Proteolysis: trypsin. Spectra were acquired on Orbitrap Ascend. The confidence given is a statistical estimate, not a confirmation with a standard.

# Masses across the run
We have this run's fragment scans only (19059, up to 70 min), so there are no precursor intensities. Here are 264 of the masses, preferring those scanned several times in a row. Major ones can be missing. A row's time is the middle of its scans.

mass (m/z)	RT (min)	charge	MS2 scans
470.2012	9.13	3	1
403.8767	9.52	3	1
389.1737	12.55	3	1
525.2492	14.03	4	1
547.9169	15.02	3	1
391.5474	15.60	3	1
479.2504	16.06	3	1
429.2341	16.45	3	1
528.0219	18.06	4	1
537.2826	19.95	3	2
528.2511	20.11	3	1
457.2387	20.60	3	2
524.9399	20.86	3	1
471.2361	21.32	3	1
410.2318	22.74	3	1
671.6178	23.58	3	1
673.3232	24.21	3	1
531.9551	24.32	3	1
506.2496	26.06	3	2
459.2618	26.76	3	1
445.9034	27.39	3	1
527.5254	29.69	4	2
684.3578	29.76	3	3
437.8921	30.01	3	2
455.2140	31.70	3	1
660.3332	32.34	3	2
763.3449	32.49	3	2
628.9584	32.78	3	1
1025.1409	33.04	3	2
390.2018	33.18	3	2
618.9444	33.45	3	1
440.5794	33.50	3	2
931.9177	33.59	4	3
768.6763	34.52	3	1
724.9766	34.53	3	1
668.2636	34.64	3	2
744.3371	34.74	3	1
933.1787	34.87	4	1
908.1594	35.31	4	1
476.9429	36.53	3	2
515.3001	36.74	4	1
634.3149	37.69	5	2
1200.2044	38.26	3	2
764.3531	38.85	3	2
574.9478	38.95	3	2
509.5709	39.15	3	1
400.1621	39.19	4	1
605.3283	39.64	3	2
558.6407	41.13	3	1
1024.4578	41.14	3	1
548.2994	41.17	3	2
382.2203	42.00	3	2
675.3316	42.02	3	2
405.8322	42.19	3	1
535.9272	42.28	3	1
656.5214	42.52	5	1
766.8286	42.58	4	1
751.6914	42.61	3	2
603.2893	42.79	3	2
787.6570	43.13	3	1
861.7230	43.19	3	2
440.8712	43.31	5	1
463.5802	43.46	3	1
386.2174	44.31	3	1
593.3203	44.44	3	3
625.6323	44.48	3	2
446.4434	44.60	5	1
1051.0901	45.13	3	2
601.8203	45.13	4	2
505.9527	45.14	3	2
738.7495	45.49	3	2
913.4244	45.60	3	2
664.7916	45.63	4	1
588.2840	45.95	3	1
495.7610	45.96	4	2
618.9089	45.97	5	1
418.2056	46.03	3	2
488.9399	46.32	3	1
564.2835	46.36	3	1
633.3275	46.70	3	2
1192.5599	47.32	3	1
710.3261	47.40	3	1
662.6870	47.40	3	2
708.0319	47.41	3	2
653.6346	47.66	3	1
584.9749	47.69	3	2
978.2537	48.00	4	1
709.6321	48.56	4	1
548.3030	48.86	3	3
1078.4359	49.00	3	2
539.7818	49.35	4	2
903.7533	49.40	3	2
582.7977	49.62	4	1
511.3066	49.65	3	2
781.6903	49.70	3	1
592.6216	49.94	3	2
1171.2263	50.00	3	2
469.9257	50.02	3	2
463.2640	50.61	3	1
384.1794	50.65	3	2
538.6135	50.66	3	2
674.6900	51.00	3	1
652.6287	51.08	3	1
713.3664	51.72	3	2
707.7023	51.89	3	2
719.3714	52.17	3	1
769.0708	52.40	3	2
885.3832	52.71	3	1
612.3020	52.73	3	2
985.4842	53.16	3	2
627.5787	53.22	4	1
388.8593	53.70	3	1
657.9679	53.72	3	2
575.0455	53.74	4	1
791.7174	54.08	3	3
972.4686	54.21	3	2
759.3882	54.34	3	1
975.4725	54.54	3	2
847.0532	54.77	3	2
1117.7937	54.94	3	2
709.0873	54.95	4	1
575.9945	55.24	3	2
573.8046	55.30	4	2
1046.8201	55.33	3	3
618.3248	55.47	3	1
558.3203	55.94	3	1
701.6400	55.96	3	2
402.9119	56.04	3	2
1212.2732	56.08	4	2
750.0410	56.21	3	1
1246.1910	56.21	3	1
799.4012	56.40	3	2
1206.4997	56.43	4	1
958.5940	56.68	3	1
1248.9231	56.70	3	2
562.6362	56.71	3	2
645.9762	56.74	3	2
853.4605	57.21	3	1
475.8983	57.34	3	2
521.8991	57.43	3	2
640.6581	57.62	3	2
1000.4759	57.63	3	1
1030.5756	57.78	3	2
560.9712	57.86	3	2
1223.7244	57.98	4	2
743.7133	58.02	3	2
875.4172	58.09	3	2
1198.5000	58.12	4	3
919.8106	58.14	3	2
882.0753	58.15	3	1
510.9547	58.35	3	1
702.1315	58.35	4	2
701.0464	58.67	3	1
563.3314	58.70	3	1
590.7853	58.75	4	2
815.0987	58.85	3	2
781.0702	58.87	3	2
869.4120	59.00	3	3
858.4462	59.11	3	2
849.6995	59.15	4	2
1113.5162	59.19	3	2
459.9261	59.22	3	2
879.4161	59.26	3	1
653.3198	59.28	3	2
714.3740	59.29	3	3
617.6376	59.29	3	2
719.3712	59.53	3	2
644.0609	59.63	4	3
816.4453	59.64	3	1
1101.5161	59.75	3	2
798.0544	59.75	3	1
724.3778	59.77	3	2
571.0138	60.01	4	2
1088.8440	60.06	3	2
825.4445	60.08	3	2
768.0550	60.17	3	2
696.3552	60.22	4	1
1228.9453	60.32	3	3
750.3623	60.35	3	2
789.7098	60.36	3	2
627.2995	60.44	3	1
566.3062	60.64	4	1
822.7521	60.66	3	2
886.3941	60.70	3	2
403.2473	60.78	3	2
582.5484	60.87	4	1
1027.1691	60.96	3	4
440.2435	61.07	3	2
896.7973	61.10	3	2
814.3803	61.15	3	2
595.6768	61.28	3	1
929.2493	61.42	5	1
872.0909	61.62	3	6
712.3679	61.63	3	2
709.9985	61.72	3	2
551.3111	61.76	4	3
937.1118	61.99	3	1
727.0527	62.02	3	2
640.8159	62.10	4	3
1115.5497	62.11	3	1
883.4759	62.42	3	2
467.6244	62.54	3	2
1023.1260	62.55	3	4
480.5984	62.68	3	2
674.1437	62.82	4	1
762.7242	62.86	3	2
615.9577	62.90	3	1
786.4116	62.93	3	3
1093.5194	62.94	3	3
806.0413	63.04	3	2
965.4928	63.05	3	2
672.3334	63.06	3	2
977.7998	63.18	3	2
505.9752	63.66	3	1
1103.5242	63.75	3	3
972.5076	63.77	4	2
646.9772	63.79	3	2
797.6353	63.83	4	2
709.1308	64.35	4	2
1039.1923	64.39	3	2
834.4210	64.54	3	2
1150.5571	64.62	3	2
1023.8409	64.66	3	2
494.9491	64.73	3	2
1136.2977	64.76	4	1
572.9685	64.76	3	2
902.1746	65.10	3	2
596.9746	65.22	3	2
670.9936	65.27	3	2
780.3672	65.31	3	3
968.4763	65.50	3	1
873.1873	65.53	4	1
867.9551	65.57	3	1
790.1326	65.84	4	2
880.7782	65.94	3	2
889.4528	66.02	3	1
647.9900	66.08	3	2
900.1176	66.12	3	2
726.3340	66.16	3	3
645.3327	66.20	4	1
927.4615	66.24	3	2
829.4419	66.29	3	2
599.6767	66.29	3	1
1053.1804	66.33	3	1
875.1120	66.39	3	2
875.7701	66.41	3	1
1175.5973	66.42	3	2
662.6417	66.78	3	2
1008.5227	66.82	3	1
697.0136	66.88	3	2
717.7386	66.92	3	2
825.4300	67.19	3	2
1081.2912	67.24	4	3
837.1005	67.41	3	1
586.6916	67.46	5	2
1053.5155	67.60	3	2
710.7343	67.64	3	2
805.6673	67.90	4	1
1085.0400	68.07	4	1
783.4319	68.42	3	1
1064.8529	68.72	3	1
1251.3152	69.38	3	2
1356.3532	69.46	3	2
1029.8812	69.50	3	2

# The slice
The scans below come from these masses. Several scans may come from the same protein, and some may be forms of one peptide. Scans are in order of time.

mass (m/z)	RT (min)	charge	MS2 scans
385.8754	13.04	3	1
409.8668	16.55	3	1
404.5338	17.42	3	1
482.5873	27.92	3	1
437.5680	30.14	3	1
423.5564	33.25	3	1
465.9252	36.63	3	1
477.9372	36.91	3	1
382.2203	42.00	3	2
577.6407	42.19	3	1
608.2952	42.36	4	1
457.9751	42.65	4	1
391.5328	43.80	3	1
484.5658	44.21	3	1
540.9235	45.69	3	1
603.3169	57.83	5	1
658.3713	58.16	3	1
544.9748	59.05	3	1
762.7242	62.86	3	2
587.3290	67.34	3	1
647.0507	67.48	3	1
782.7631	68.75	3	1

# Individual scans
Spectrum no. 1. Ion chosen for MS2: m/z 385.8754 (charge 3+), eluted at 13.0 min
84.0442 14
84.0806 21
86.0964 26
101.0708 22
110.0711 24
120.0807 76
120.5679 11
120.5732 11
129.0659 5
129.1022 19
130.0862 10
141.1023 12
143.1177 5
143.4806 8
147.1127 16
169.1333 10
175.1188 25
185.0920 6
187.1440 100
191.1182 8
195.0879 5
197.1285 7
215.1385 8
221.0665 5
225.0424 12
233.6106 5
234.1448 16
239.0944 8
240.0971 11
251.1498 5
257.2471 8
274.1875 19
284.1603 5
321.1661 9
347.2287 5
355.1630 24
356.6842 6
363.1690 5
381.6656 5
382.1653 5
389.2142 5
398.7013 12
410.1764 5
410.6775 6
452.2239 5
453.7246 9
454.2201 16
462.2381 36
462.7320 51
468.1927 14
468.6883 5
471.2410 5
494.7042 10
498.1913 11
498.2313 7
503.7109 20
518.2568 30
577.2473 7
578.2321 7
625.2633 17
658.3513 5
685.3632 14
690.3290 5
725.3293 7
Best match: TIQQSNHLSK - 99%
Peak identities: 84.0442 (immonium Q-NH3) | 84.0806 (immonium K-NH3) | 86.0964 (immonium L/I) | 101.0708 (immonium Q) | 110.0711 (immonium H) | 129.1022 (y1-H2O) | 130.0862 (y1-NH3) | 147.1127 (y1) | 187.1440 (a2) | 197.1285 (b2-H2O) | 215.1385 (b2) | 234.1448 (y2) | 347.2287 (y3) | 398.7013 (y7-NH3^2+) | 452.2239 (SNHL internal) | 462.2381 (y8-H2O^2+) | 462.7320 (y8-NH3^2+) | 471.2410 (y8^2+) | 685.3632 (y6)

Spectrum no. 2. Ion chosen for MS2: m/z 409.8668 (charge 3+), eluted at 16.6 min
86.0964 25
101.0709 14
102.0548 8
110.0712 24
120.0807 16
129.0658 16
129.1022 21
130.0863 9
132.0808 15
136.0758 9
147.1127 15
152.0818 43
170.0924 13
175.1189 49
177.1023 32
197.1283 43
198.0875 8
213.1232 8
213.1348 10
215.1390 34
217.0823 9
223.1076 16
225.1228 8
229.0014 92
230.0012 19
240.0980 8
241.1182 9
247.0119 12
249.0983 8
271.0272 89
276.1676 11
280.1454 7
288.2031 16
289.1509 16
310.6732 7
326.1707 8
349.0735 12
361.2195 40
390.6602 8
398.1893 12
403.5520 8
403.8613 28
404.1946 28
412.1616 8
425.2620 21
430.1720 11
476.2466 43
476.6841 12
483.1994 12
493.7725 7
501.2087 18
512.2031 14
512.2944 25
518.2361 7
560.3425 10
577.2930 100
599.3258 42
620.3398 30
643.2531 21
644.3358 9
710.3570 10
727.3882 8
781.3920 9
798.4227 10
Best match: [Acetyl]-HSYAQSSHIR - 85%
Peak identities: 86.0964 (immonium L/I) | 101.0709 (immonium Q) | 110.0712 (immonium H) | 136.0758 (immonium Y) | 152.0818 (a1) | 175.1189 (y1) | 213.1348 (y3^2+) | 249.0983 (b2-H2O) | 288.2031 (y2) | 403.8613 (precursor-H2O^3+) | 404.1946 (precursor-NH3^3+) | 412.1616 (b3-H2O) | 425.2620 (y3) | 430.1720 (b3) | 483.1994 (b4-H2O) | 501.2087 (b4) | 512.2944 (y4) | 518.2361 (b9-H2O^2+) | 599.3258 (y5) | 710.3570 (y6-NH3) | 727.3882 (y6) | 781.3920 (y7-NH3) | 798.4227 (y7)

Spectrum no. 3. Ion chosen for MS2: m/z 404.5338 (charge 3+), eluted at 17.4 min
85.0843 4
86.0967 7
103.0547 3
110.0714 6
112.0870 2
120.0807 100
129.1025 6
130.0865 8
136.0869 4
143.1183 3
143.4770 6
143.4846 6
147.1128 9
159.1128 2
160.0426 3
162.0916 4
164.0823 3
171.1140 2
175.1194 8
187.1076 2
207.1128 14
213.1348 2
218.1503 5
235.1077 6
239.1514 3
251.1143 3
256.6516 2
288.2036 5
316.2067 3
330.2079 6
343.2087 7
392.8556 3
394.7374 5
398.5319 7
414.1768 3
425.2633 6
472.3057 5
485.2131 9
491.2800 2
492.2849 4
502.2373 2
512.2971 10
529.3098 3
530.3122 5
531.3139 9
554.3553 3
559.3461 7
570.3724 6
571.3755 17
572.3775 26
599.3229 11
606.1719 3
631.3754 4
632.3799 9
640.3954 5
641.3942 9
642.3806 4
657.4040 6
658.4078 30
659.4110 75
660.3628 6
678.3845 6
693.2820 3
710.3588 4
Relative to scan 2, the neutral mass is about 16.00 Da lighter. The peaks in common include that scan's y1, y2, y3, y3^2+, y4 and y5. Shifted by that mass: scan 2's b3 to 414.1768, b4 to 485.2131.
Best match: [Delta:H(2)C(2)]-HSYAQSSHIR - 85%
Peak identities: 86.0967 (immonium L/I) | 110.0714 (immonium H) | 112.0870 (immonium R-NH3) | 136.0869 (a1) | 164.0823 (b1) | 175.1194 (y1) | 213.1348 (y3^2+) | 251.1143 (b2) | 256.6516 (y4^2+) | 288.2036 (y2) | 398.5319 (precursor-H2O^3+) | 414.1768 (b3) | 425.2633 (y3) | 485.2131 (b4) | 512.2971 (y4) | 599.3229 (y5) | 710.3588 (y6-NH3)

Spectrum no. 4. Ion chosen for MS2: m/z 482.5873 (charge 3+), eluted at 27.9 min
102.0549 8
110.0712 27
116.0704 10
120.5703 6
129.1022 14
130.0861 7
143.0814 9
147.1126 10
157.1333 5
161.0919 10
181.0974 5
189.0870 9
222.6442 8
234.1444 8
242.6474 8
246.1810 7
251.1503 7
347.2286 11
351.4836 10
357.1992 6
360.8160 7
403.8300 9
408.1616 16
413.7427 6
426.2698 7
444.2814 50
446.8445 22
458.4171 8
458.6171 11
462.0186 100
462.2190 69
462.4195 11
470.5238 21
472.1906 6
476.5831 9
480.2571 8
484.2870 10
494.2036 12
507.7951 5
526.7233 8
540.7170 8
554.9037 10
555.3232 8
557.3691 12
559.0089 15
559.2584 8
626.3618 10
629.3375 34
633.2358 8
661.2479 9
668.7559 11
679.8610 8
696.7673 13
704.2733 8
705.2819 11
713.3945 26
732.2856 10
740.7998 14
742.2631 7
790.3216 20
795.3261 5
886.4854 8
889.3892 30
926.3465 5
Best match: STNEKDDVLPTVK - 99%
Peak identities: 102.0549 (immonium E) | 129.1022 (y1-H2O) | 130.0861 (y1-NH3) | 147.1126 (y1) | 161.0919 (a2) | 189.0870 (b2) | 222.6442 (y4^2+) | 246.1810 (y2) | 347.2286 (y3) | 426.2698 (y4-H2O) | 444.2814 (y4) | 476.5831 (precursor-H2O^3+) | 507.7951 (y9^2+) | 557.3691 (y5) | 629.3375 (y11^2+) | 679.8610 (y12^2+) | 790.3216 (b7) | 886.4854 (y8) | 889.3892 (b8)

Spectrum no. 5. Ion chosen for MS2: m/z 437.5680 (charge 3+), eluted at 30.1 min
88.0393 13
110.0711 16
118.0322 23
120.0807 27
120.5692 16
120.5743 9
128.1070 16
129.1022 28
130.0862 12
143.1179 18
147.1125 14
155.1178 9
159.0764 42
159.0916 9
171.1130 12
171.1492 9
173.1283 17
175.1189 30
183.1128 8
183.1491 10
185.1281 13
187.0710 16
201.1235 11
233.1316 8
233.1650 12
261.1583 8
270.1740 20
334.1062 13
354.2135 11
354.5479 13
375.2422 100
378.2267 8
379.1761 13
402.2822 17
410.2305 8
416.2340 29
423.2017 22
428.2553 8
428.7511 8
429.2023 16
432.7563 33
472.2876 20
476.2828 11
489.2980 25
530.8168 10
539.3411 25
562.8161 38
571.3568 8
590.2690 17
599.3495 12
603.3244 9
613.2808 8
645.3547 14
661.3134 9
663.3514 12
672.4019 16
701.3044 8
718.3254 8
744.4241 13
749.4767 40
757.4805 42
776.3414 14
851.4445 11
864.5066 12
Best match: DAM[Oxidation]IDPLHVKR - 99%
Peak identities: 88.0393 (a1) | 110.0711 (immonium H) | 159.0764 (a2) | 175.1189 (y1) | 187.0710 (b2) | 270.1740 (y4^2+) | 334.1062 (b3) | 375.2422 (y6^2+) | 402.2822 (y3) | 416.2340 (precursor-CH4SO^3+) | 432.7563 (y7^2+) | 489.2980 (y8^2+) | 530.8168 (y9-CH4SO^2+) | 539.3411 (y4) | 562.8161 (y9^2+) | 749.4767 (y6) | 864.5066 (y7)

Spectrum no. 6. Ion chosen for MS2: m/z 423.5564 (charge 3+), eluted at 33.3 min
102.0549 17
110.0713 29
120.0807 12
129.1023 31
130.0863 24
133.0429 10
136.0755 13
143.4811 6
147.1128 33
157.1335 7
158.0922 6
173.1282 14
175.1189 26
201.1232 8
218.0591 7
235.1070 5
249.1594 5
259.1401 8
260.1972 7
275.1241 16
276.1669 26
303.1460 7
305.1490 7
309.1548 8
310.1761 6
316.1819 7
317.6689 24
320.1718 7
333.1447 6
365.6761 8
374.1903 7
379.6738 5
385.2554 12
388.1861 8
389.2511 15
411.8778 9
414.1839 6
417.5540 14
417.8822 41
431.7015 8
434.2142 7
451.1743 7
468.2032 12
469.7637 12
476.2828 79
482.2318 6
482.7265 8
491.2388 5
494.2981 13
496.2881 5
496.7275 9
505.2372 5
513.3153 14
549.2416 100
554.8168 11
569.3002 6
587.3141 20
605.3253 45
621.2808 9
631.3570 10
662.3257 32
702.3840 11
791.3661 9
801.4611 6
Best match: C[Carbamidomethyl]GLHVAHSFLK - 99%
Peak identities: 110.0713 (immonium H) | 120.0807 (immonium F) | 129.1023 (y1-H2O) | 130.0863 (y1-NH3) | 133.0429 (a1) | 147.1128 (y1) | 218.0591 (b2) | 260.1972 (y2) | 303.1460 (a3) | 316.1819 (y5^2+) | 388.1861 (b7^2+) | 417.5540 (precursor-H2O^3+) | 417.8822 (precursor-NH3^3+) | 431.7015 (b8^2+) | 468.2032 (b4) | 469.7637 (y8^2+) | 476.2828 (y4-H2O) | 494.2981 (y4) | 505.2372 (b9^2+) | 554.8168 (y10^2+) | 631.3570 (y5) | 801.4611 (y7)
Likely interfering peptide: YRNDLESLTR (3+, m/z 422.89): 175.1189 (y1) | 276.1669 (y2) | 320.1718 (b2) | 389.2511 (y3) | 434.2142 (b3) | 549.2416 (b4) | 605.3253 (y5) | 662.3257 (b5) | 791.3661 (b6)

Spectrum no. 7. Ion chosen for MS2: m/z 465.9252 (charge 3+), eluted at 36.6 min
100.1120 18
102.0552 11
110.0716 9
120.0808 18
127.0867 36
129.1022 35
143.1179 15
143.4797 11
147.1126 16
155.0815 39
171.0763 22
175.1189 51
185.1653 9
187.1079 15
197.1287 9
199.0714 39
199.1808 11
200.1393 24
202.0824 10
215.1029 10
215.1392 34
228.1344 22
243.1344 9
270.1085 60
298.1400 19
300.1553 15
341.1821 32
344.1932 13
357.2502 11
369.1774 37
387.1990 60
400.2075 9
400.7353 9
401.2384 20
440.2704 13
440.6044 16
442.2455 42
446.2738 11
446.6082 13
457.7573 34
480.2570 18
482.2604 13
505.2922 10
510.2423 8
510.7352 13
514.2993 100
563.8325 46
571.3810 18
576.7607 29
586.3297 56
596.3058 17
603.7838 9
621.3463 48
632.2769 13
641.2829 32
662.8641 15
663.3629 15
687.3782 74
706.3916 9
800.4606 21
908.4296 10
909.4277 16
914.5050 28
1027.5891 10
Best match: [Delta:H(2)C(2)]-AGDVLNLTAKPDR - 80%
Peak identities: 127.0867 (a2) | 155.0815 (b2) | 175.1189 (y1) | 187.1079 (DV-CO internal) | 197.1287 (LT-H2O internal) | 200.1393 (AK internal) | 215.1029 (DV internal) | 215.1392 (LT internal) | 228.1344 (LN internal) | 270.1085 (b3) | 341.1821 (a4) | 344.1932 (y6^2+) | 369.1774 (b4) | 387.1990 (y3) | 400.7353 (y7^2+) | 457.7573 (y8^2+) | 482.2604 (b5) | 505.2922 (b10^2+) | 514.2993 (y9^2+) | 563.8325 (y10^2+) | 586.3297 (y5) | 596.3058 (b6) | 621.3463 (y11^2+) | 687.3782 (y6) | 800.4606 (y7) | 914.5050 (y8) | 1027.5891 (y9)

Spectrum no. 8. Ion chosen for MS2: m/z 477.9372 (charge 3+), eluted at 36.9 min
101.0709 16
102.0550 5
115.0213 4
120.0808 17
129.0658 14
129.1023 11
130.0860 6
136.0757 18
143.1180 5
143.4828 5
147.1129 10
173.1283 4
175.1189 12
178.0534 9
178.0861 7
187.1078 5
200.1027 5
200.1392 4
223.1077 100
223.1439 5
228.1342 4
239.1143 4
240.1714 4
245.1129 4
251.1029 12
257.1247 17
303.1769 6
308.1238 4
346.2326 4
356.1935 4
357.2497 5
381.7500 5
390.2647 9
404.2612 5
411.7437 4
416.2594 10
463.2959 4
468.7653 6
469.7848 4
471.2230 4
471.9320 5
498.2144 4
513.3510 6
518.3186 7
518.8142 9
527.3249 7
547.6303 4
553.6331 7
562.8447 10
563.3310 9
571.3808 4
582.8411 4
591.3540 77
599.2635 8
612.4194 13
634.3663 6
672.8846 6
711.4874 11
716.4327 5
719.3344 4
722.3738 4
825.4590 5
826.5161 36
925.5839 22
Best match: SYGAQVDVVRPLK - 99%
Peak identities: 101.0709 (immonium Q) | 129.0658 (GA internal) | 129.1023 (y1-H2O) | 130.0860 (y1-NH3) | 136.0757 (immonium Y) | 147.1129 (y1) | 200.1027 (AQ internal) | 200.1392 (QV-CO internal) | 223.1077 (a2) | 228.1342 (QV internal) | 251.1029 (b2) | 257.1247 (GAQ internal) | 308.1238 (b3) | 356.1935 (GAQV internal) | 357.2497 (y3) | 463.2959 (y8^2+) | 471.9320 (precursor-H2O^3+) | 513.3510 (y4) | 518.3186 (y9-H2O^2+) | 518.8142 (y9-NH3^2+) | 527.3249 (y9^2+) | 562.8447 (y10^2+) | 582.8411 (y11-NH3^2+) | 591.3540 (y11^2+) | 612.4194 (y5) | 672.8846 (y12^2+) | 711.4874 (y6) | 826.5161 (y7) | 925.5839 (y8)

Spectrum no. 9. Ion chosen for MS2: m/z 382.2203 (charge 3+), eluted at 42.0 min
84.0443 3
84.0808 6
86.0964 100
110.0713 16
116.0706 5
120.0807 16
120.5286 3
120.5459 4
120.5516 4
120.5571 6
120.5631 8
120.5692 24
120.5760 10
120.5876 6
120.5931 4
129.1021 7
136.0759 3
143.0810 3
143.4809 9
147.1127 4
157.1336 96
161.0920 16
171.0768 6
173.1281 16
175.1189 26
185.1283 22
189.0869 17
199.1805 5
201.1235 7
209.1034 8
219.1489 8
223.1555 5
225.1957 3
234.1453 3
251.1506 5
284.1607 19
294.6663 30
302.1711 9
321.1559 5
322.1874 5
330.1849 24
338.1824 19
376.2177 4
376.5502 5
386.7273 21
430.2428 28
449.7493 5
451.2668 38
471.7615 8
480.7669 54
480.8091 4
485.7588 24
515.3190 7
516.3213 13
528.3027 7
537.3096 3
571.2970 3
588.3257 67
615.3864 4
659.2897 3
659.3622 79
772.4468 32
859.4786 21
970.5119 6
Best match: ALTSLAHLYR - 99%
Peak identities: 86.0964 (immonium L/I) | 110.0713 (immonium H) | 136.0759 (immonium Y) | 157.1336 (a2) | 161.0920 (TS-CO internal) | 171.0768 (TS-H2O internal) | 173.1281 (SL-CO internal) | 175.1189 (y1) | 185.1283 (b2) | 189.0869 (TS internal) | 201.1235 (SL internal) | 209.1034 (AH internal) | 223.1555 (HL-CO internal) | 251.1506 (HL internal) | 284.1607 (LTS-H2O internal) | 294.6663 (y4^2+) | 302.1711 (LTS internal) | 321.1559 (y2-NH3) | 322.1874 (LAH internal) | 330.1849 (y5^2+) | 338.1824 (y2) | 376.2177 (precursor-H2O^3+) | 376.5502 (precursor-H2O^3+ isotope) | 386.7273 (y6^2+) | 430.2428 (y7^2+) | 451.2668 (y3) | 471.7615 (y8-H2O^2+) | 480.7669 (y8^2+) | 528.3027 (y9-H2O^2+) | 537.3096 (y9^2+) | 571.2970 (y4-NH3) | 588.3257 (y4) | 659.3622 (y5) | 772.4468 (y6) | 859.4786 (y7)

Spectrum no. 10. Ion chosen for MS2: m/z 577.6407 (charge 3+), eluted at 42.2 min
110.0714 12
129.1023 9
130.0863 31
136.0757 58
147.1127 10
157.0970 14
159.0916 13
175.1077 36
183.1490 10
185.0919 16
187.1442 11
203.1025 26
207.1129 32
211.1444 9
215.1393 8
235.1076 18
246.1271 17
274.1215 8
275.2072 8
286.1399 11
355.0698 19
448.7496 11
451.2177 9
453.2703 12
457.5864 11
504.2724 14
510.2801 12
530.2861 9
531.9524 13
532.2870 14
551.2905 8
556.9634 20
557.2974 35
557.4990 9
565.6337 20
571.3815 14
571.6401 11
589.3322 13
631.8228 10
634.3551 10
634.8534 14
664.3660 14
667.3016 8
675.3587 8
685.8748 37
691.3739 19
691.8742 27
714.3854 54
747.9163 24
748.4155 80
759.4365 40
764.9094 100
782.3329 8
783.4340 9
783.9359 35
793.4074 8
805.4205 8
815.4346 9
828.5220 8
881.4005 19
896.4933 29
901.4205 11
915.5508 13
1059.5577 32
Best match: TTTGPTIYHGIIETAR - 99%
Peak identities: 110.0714 (immonium H) | 136.0757 (immonium Y) | 175.1077 (a2) | 185.0919 (b2-H2O) | 187.1442 (TI-CO internal) | 203.1025 (b2) | 215.1393 (TI internal) | 286.1399 (b3-H2O) | 448.7496 (y8^2+) | 530.2861 (y9^2+) | 571.6401 (precursor-H2O^3+) | 589.3322 (y5) | 685.8748 (y12^2+) | 714.3854 (y13^2+) | 759.4365 (y7) | 764.9094 (y14^2+) | 815.4346 (y15^2+) | 896.4933 (y8) | 1059.5577 (y9)

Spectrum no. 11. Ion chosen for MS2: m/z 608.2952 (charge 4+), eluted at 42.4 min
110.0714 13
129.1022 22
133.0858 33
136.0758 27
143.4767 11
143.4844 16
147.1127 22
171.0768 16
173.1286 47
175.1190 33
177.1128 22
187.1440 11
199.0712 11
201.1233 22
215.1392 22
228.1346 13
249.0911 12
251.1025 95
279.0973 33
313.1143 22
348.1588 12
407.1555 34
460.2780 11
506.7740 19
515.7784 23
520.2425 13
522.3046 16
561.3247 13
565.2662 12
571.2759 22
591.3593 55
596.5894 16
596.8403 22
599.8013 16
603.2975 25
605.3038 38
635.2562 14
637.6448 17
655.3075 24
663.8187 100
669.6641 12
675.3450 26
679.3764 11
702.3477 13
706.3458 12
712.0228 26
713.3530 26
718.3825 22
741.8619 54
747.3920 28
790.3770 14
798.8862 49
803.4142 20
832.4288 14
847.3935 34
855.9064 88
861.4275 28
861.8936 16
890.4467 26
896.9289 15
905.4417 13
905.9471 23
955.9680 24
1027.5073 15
Best match: DYQLTVNNGVNANHSSIGSFHR - 99%
Peak identities: 110.0714 (immonium H) | 136.0758 (immonium Y) | 173.1286 (TV-CO internal) | 175.1190 (y1) | 187.1440 (LT-CO internal) | 201.1233 (TV internal) | 215.1392 (LT internal) | 251.1025 (a2) | 279.0973 (b2) | 407.1555 (b3) | 520.2425 (b4) | 571.2759 (y10^2+) | 603.2975 (y5) | 637.6448 (y18^3+) | 655.3075 (y12-NH3^2+) | 663.8187 (y12^2+) | 675.3450 (y19^3+) | 702.3477 (b6-H2O) | 713.3530 (y13^2+) | 741.8619 (y14^2+) | 790.3770 (y15-NH3^2+) | 798.8862 (y15^2+) | 803.4142 (y7) | 847.3935 (y16-NH3^2+) | 855.9064 (y16^2+) | 890.4467 (y8) | 896.9289 (y17-NH3^2+) | 905.4417 (y17^2+) | 905.9471 (y17^2+ isotope) | 955.9680 (y18^2+) | 1027.5073 (y9)

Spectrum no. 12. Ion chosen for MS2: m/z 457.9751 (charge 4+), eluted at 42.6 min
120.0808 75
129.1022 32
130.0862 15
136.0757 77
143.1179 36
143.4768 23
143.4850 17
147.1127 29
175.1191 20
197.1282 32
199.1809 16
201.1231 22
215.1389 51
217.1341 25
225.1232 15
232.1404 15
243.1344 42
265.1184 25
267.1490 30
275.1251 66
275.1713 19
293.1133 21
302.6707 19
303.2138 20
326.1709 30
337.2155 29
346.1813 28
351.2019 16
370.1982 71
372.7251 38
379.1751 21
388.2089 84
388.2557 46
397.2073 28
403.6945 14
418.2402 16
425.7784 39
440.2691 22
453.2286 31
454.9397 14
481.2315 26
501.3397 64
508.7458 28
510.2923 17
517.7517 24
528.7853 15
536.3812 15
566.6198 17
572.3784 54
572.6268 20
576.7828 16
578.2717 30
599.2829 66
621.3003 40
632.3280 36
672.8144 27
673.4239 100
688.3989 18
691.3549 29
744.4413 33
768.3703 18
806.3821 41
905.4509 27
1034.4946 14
Best match: HHIPFYEVDLC[Carbamidomethyl]DRK - 99%
Peak identities: 120.0808 (immonium F) | 129.1022 (y1-H2O) | 130.0862 (y1-NH3) | 136.0757 (immonium Y) | 147.1127 (y1) | 243.1344 (b4^2+) | 265.1184 (YE-CO internal) | 275.1251 (b2) | 293.1133 (YE internal) | 303.2138 (y2) | 346.1813 (y5^2+) | 370.1982 (b3-H2O) | 388.2089 (b3) | 403.6945 (y6^2+) | 418.2402 (y3) | 453.2286 (y7^2+) | 481.2315 (y11^3+) | 508.7458 (y8-H2O^2+) | 517.7517 (y8^2+) | 578.2717 (y4) | 599.2829 (y9^2+) | 632.3280 (b5) | 672.8144 (y10^2+) | 691.3549 (y5) | 806.3821 (y6) | 905.4509 (y7) | 1034.4946 (y8)

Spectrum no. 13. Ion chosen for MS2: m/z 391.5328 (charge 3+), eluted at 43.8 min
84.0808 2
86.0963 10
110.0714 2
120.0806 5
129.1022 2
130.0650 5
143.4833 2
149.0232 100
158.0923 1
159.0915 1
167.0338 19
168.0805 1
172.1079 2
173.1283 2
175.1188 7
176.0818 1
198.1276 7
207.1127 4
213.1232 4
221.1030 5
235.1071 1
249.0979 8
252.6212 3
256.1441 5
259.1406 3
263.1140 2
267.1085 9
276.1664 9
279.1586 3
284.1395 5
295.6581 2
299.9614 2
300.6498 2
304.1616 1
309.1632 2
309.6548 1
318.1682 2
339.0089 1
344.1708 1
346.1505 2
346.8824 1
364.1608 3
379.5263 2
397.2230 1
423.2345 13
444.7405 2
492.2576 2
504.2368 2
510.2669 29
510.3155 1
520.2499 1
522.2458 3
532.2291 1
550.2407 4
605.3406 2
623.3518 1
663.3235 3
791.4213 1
Best match: EHPWLSFTR - 99%
Peak identities: 86.0963 (immonium L/I) | 110.0714 (immonium H) | 120.0806 (immonium F) | 158.0923 (y1-NH3) | 159.0915 (immonium W) | 175.1188 (y1) | 249.0979 (b2-H2O) | 259.1406 (y2-NH3) | 267.1085 (b2) | 276.1664 (y2) | 346.1505 (b3-H2O) | 364.1608 (b3) | 397.2230 (PWL internal) | 423.2345 (y3) | 444.7405 (y7-H2O^2+) | 492.2576 (y4-H2O) | 510.2669 (y4) | 522.2458 (a4) | 532.2291 (b4-H2O) | 550.2407 (b4) | 605.3406 (y5-H2O) | 623.3518 (y5) | 663.3235 (b5) | 791.4213 (y6-H2O)

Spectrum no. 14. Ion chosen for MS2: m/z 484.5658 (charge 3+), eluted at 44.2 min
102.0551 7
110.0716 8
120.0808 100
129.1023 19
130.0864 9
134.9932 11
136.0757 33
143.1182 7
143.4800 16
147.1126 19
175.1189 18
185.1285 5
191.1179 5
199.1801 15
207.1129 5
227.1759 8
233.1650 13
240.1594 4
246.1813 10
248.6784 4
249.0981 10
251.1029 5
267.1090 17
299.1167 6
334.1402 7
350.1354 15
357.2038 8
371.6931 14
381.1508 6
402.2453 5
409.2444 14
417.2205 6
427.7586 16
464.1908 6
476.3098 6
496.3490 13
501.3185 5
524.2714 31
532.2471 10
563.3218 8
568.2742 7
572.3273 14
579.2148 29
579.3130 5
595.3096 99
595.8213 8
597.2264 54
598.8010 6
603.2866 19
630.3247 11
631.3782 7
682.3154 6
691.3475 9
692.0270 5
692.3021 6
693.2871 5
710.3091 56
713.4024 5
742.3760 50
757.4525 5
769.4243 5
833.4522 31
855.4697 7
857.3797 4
Best match: EHNTDLFADYVK - 99%
Peak identities: 102.0551 (a1) | 110.0716 (immonium H) | 120.0808 (immonium F) | 129.1023 (y1-H2O) | 130.0864 (y1-NH3) | 136.0757 (immonium Y) | 147.1126 (y1) | 246.1813 (y2) | 249.0981 (b2-H2O) | 267.1090 (b2) | 299.1167 (b5^2+) | 334.1402 (FAD internal) | 350.1354 (ADY internal) | 371.6931 (y6^2+) | 381.1508 (b3) | 409.2444 (y3) | 464.1908 (b4-H2O) | 524.2714 (y4) | 579.2148 (b5-H2O) | 595.3096 (y5) | 597.2264 (b5) | 682.3154 (a6) | 692.3021 (b6-H2O) | 693.2871 (b6-NH3) | 710.3091 (b6) | 742.3760 (y6) | 857.3797 (b7)

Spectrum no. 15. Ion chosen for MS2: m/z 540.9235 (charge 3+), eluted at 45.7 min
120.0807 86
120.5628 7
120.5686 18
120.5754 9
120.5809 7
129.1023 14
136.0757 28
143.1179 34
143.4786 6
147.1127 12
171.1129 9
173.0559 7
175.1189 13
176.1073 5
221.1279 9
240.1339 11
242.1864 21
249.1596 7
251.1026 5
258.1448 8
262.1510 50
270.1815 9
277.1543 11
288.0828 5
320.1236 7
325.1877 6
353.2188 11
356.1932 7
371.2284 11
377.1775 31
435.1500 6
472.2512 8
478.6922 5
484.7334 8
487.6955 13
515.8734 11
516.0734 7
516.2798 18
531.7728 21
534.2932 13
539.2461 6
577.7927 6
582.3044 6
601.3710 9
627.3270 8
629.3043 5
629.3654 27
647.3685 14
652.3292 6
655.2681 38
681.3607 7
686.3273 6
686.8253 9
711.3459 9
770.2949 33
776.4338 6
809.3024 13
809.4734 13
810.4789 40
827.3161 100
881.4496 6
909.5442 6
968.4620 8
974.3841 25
Best match: EKLYIFGDDYDSR - 99%
Peak identities: 120.0807 (immonium F) | 120.5686 (b2-H2O^2+) | 136.0757 (immonium Y) | 173.0559 (GD internal) | 175.1189 (y1) | 240.1339 (b2-H2O) | 242.1864 (KL internal) | 249.1596 (LY-CO internal) | 258.1448 (b2) | 262.1510 (y2) | 277.1543 (LY internal) | 288.0828 (GDD internal) | 320.1236 (FGD internal) | 353.2188 (b3-H2O) | 371.2284 (b3) | 377.1775 (y3) | 435.1500 (FGDD internal) | 478.6922 (y8-H2O^2+) | 487.6955 (y8^2+) | 516.2798 (b4-H2O) | 534.2932 (b4) | 629.3654 (b5-H2O) | 655.2681 (y5) | 770.2949 (y6) | 776.4338 (b6-H2O) | 809.3024 (y7-H2O) | 827.3161 (y7) | 974.3841 (y8)

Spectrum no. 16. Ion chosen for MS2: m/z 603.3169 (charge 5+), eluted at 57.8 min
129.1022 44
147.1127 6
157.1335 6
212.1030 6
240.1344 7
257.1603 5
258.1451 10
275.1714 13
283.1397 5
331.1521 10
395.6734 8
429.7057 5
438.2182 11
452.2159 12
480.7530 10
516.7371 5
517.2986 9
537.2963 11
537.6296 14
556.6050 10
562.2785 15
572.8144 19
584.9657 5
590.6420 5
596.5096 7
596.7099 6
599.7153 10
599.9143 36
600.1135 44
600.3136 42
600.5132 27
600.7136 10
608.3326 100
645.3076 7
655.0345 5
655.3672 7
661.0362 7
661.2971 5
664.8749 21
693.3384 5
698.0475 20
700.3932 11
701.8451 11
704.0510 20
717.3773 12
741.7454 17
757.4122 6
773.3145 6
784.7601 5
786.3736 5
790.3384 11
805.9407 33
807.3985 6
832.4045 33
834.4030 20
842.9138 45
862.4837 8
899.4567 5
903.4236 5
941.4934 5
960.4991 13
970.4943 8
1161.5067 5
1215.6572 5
Best match: no confident match

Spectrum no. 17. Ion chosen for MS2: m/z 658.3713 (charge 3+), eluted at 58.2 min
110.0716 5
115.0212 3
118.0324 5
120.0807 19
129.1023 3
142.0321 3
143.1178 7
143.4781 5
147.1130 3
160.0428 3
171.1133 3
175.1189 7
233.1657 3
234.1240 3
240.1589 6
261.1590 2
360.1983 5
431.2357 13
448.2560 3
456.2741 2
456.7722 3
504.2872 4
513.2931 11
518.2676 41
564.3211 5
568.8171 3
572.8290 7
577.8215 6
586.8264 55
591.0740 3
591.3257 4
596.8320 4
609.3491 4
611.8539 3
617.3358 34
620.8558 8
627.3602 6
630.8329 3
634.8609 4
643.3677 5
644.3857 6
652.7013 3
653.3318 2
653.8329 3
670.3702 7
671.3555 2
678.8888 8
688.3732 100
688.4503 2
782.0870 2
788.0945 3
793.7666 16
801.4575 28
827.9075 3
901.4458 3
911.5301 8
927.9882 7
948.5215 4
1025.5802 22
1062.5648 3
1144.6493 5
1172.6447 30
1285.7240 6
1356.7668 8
Best match: unknown

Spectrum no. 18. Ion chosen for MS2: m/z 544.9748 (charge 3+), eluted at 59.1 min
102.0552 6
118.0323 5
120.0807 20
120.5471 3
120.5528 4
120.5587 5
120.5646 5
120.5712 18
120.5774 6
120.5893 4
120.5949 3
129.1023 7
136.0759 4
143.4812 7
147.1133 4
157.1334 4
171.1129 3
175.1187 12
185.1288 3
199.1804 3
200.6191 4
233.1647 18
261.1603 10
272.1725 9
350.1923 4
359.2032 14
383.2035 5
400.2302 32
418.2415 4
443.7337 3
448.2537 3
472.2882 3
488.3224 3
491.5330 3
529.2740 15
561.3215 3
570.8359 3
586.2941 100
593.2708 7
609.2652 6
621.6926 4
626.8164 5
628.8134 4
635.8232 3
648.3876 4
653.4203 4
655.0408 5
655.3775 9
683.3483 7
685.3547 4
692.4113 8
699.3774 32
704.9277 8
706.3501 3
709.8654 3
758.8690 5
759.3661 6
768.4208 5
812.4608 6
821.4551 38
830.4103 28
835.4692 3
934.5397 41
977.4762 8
Best match: KFLVGFELLGEPQR - 99%
Peak identities: 102.0552 (immonium E) | 120.0807 (immonium F) | 171.1129 (LG internal) | 175.1187 (y1) | 200.6191 (y3^2+) | 233.1647 (FL-CO internal) | 261.1603 (FL internal) | 350.1923 (y6^2+) | 383.2035 (y3-NH3) | 400.2302 (y3) | 488.3224 (b4) | 529.2740 (y4) | 586.2941 (y5) | 692.4113 (b6) | 699.3774 (y6) | 812.4608 (y7) | 821.4551 (b7) | 934.5397 (b8)

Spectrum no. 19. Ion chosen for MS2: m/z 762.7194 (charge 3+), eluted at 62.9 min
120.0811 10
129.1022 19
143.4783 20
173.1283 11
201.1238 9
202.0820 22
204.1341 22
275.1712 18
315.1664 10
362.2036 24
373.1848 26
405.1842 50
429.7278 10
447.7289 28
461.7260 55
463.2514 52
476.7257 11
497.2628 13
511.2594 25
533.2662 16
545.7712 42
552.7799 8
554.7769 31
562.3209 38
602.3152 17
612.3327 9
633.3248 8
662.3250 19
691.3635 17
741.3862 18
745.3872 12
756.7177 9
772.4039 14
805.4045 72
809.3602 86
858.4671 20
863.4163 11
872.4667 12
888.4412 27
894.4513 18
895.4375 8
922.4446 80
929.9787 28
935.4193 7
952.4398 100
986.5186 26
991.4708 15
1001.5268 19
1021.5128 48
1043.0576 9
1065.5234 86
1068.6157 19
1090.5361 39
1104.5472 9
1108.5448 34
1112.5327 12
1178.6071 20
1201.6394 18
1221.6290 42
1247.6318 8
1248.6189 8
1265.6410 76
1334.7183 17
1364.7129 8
Best match: no reliable match

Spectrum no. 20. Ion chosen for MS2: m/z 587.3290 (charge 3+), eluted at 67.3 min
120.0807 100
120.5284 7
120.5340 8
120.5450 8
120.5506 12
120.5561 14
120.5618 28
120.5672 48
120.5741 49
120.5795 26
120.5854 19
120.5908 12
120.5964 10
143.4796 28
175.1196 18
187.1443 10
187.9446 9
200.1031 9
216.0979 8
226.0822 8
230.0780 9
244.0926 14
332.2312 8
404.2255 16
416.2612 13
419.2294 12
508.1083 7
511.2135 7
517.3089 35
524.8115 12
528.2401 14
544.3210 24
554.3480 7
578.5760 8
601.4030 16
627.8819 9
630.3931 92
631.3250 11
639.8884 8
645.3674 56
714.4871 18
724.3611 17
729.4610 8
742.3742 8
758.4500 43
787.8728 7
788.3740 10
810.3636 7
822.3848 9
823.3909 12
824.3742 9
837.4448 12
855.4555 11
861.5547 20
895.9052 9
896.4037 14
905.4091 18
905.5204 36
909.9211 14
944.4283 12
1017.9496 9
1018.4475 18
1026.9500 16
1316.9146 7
Best match: AQDNVITIFLTQLQR - 99%
Peak identities: 120.0807 (immonium F) | 175.1196 (y1) | 200.1031 (b2) | 416.2612 (y3) | 511.2135 (b5-NH3) | 528.2401 (b5) | 544.3210 (y4) | 645.3674 (y5) | 724.3611 (b7-H2O) | 742.3742 (b7) | 758.4500 (y6) | 837.4448 (b8-H2O) | 855.4555 (b8) | 905.5204 (y7)

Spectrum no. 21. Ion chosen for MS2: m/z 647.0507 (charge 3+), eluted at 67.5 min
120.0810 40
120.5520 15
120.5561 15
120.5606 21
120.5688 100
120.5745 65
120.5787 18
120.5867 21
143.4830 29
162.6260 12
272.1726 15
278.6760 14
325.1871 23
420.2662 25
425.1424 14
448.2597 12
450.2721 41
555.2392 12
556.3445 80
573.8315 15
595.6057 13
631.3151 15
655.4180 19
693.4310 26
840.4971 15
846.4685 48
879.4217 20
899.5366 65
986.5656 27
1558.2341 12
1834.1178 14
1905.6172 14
Best match: AALPVQLFISPFVPVNVK - 90%
Peak identities: 120.0810 (immonium F) | 278.6760 (y5^2+) | 325.1871 (PVQ internal) | 450.2721 (y8^2+) | 556.3445 (y5) | 655.4180 (y6) | 693.4310 (b7) | 840.4971 (b8) | 899.5366 (y8) | 986.5656 (y9)

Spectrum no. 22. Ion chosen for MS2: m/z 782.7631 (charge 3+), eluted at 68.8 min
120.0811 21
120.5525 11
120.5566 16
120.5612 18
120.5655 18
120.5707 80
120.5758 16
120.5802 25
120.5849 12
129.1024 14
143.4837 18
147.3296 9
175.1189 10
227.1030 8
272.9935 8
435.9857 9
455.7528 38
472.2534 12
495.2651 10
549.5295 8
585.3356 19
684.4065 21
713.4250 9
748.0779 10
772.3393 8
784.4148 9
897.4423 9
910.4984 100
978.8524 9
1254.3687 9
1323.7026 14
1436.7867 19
Best match: VLDLFKPFESFLPEVIAPER - 90%
Peak identities: 120.0811 (immonium F) | 175.1189 (y1) | 227.1030 (PE internal) | 455.7528 (y8^2+) | 472.2534 (y4) | 585.3356 (y5) | 684.4065 (y6) | 910.4984 (y8) | 1323.7026 (b11) | 1436.7867 (b12)

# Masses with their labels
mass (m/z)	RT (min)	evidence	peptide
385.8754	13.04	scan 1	TIQQSNHLSK
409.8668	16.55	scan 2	[Acetyl]-HSYAQSSHIR
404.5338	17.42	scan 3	[Delta:H(2)C(2)]-HSYAQSSHIR
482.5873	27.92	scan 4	STNEKDDVLPTVK
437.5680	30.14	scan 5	DAM[Oxidation]IDPLHVKR
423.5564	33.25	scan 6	C[Carbamidomethyl]GLHVAHSFLK
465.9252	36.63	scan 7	[Delta:H(2)C(2)]-AGDVLNLTAKPDR (uncertain)
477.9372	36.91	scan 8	SYGAQVDVVRPLK
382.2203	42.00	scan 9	ALTSLAHLYR
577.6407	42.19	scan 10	TTTGPTIYHGIIETAR
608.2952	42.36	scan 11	DYQLTVNNGVNANHSSIGSFHR
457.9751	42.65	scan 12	HHIPFYEVDLC[Carbamidomethyl]DRK
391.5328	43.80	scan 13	EHPWLSFTR
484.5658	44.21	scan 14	EHNTDLFADYVK
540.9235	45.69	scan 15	EKLYIFGDDYDSR
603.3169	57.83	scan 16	unknown
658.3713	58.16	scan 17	unknown
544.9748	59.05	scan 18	KFLVGFELLGEPQR
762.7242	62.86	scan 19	unknown
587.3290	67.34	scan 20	AQDNVITIFLTQLQR
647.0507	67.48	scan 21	AALPVQLFISPFVPVNVK
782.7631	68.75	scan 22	VLDLFKPFESFLPEVIAPER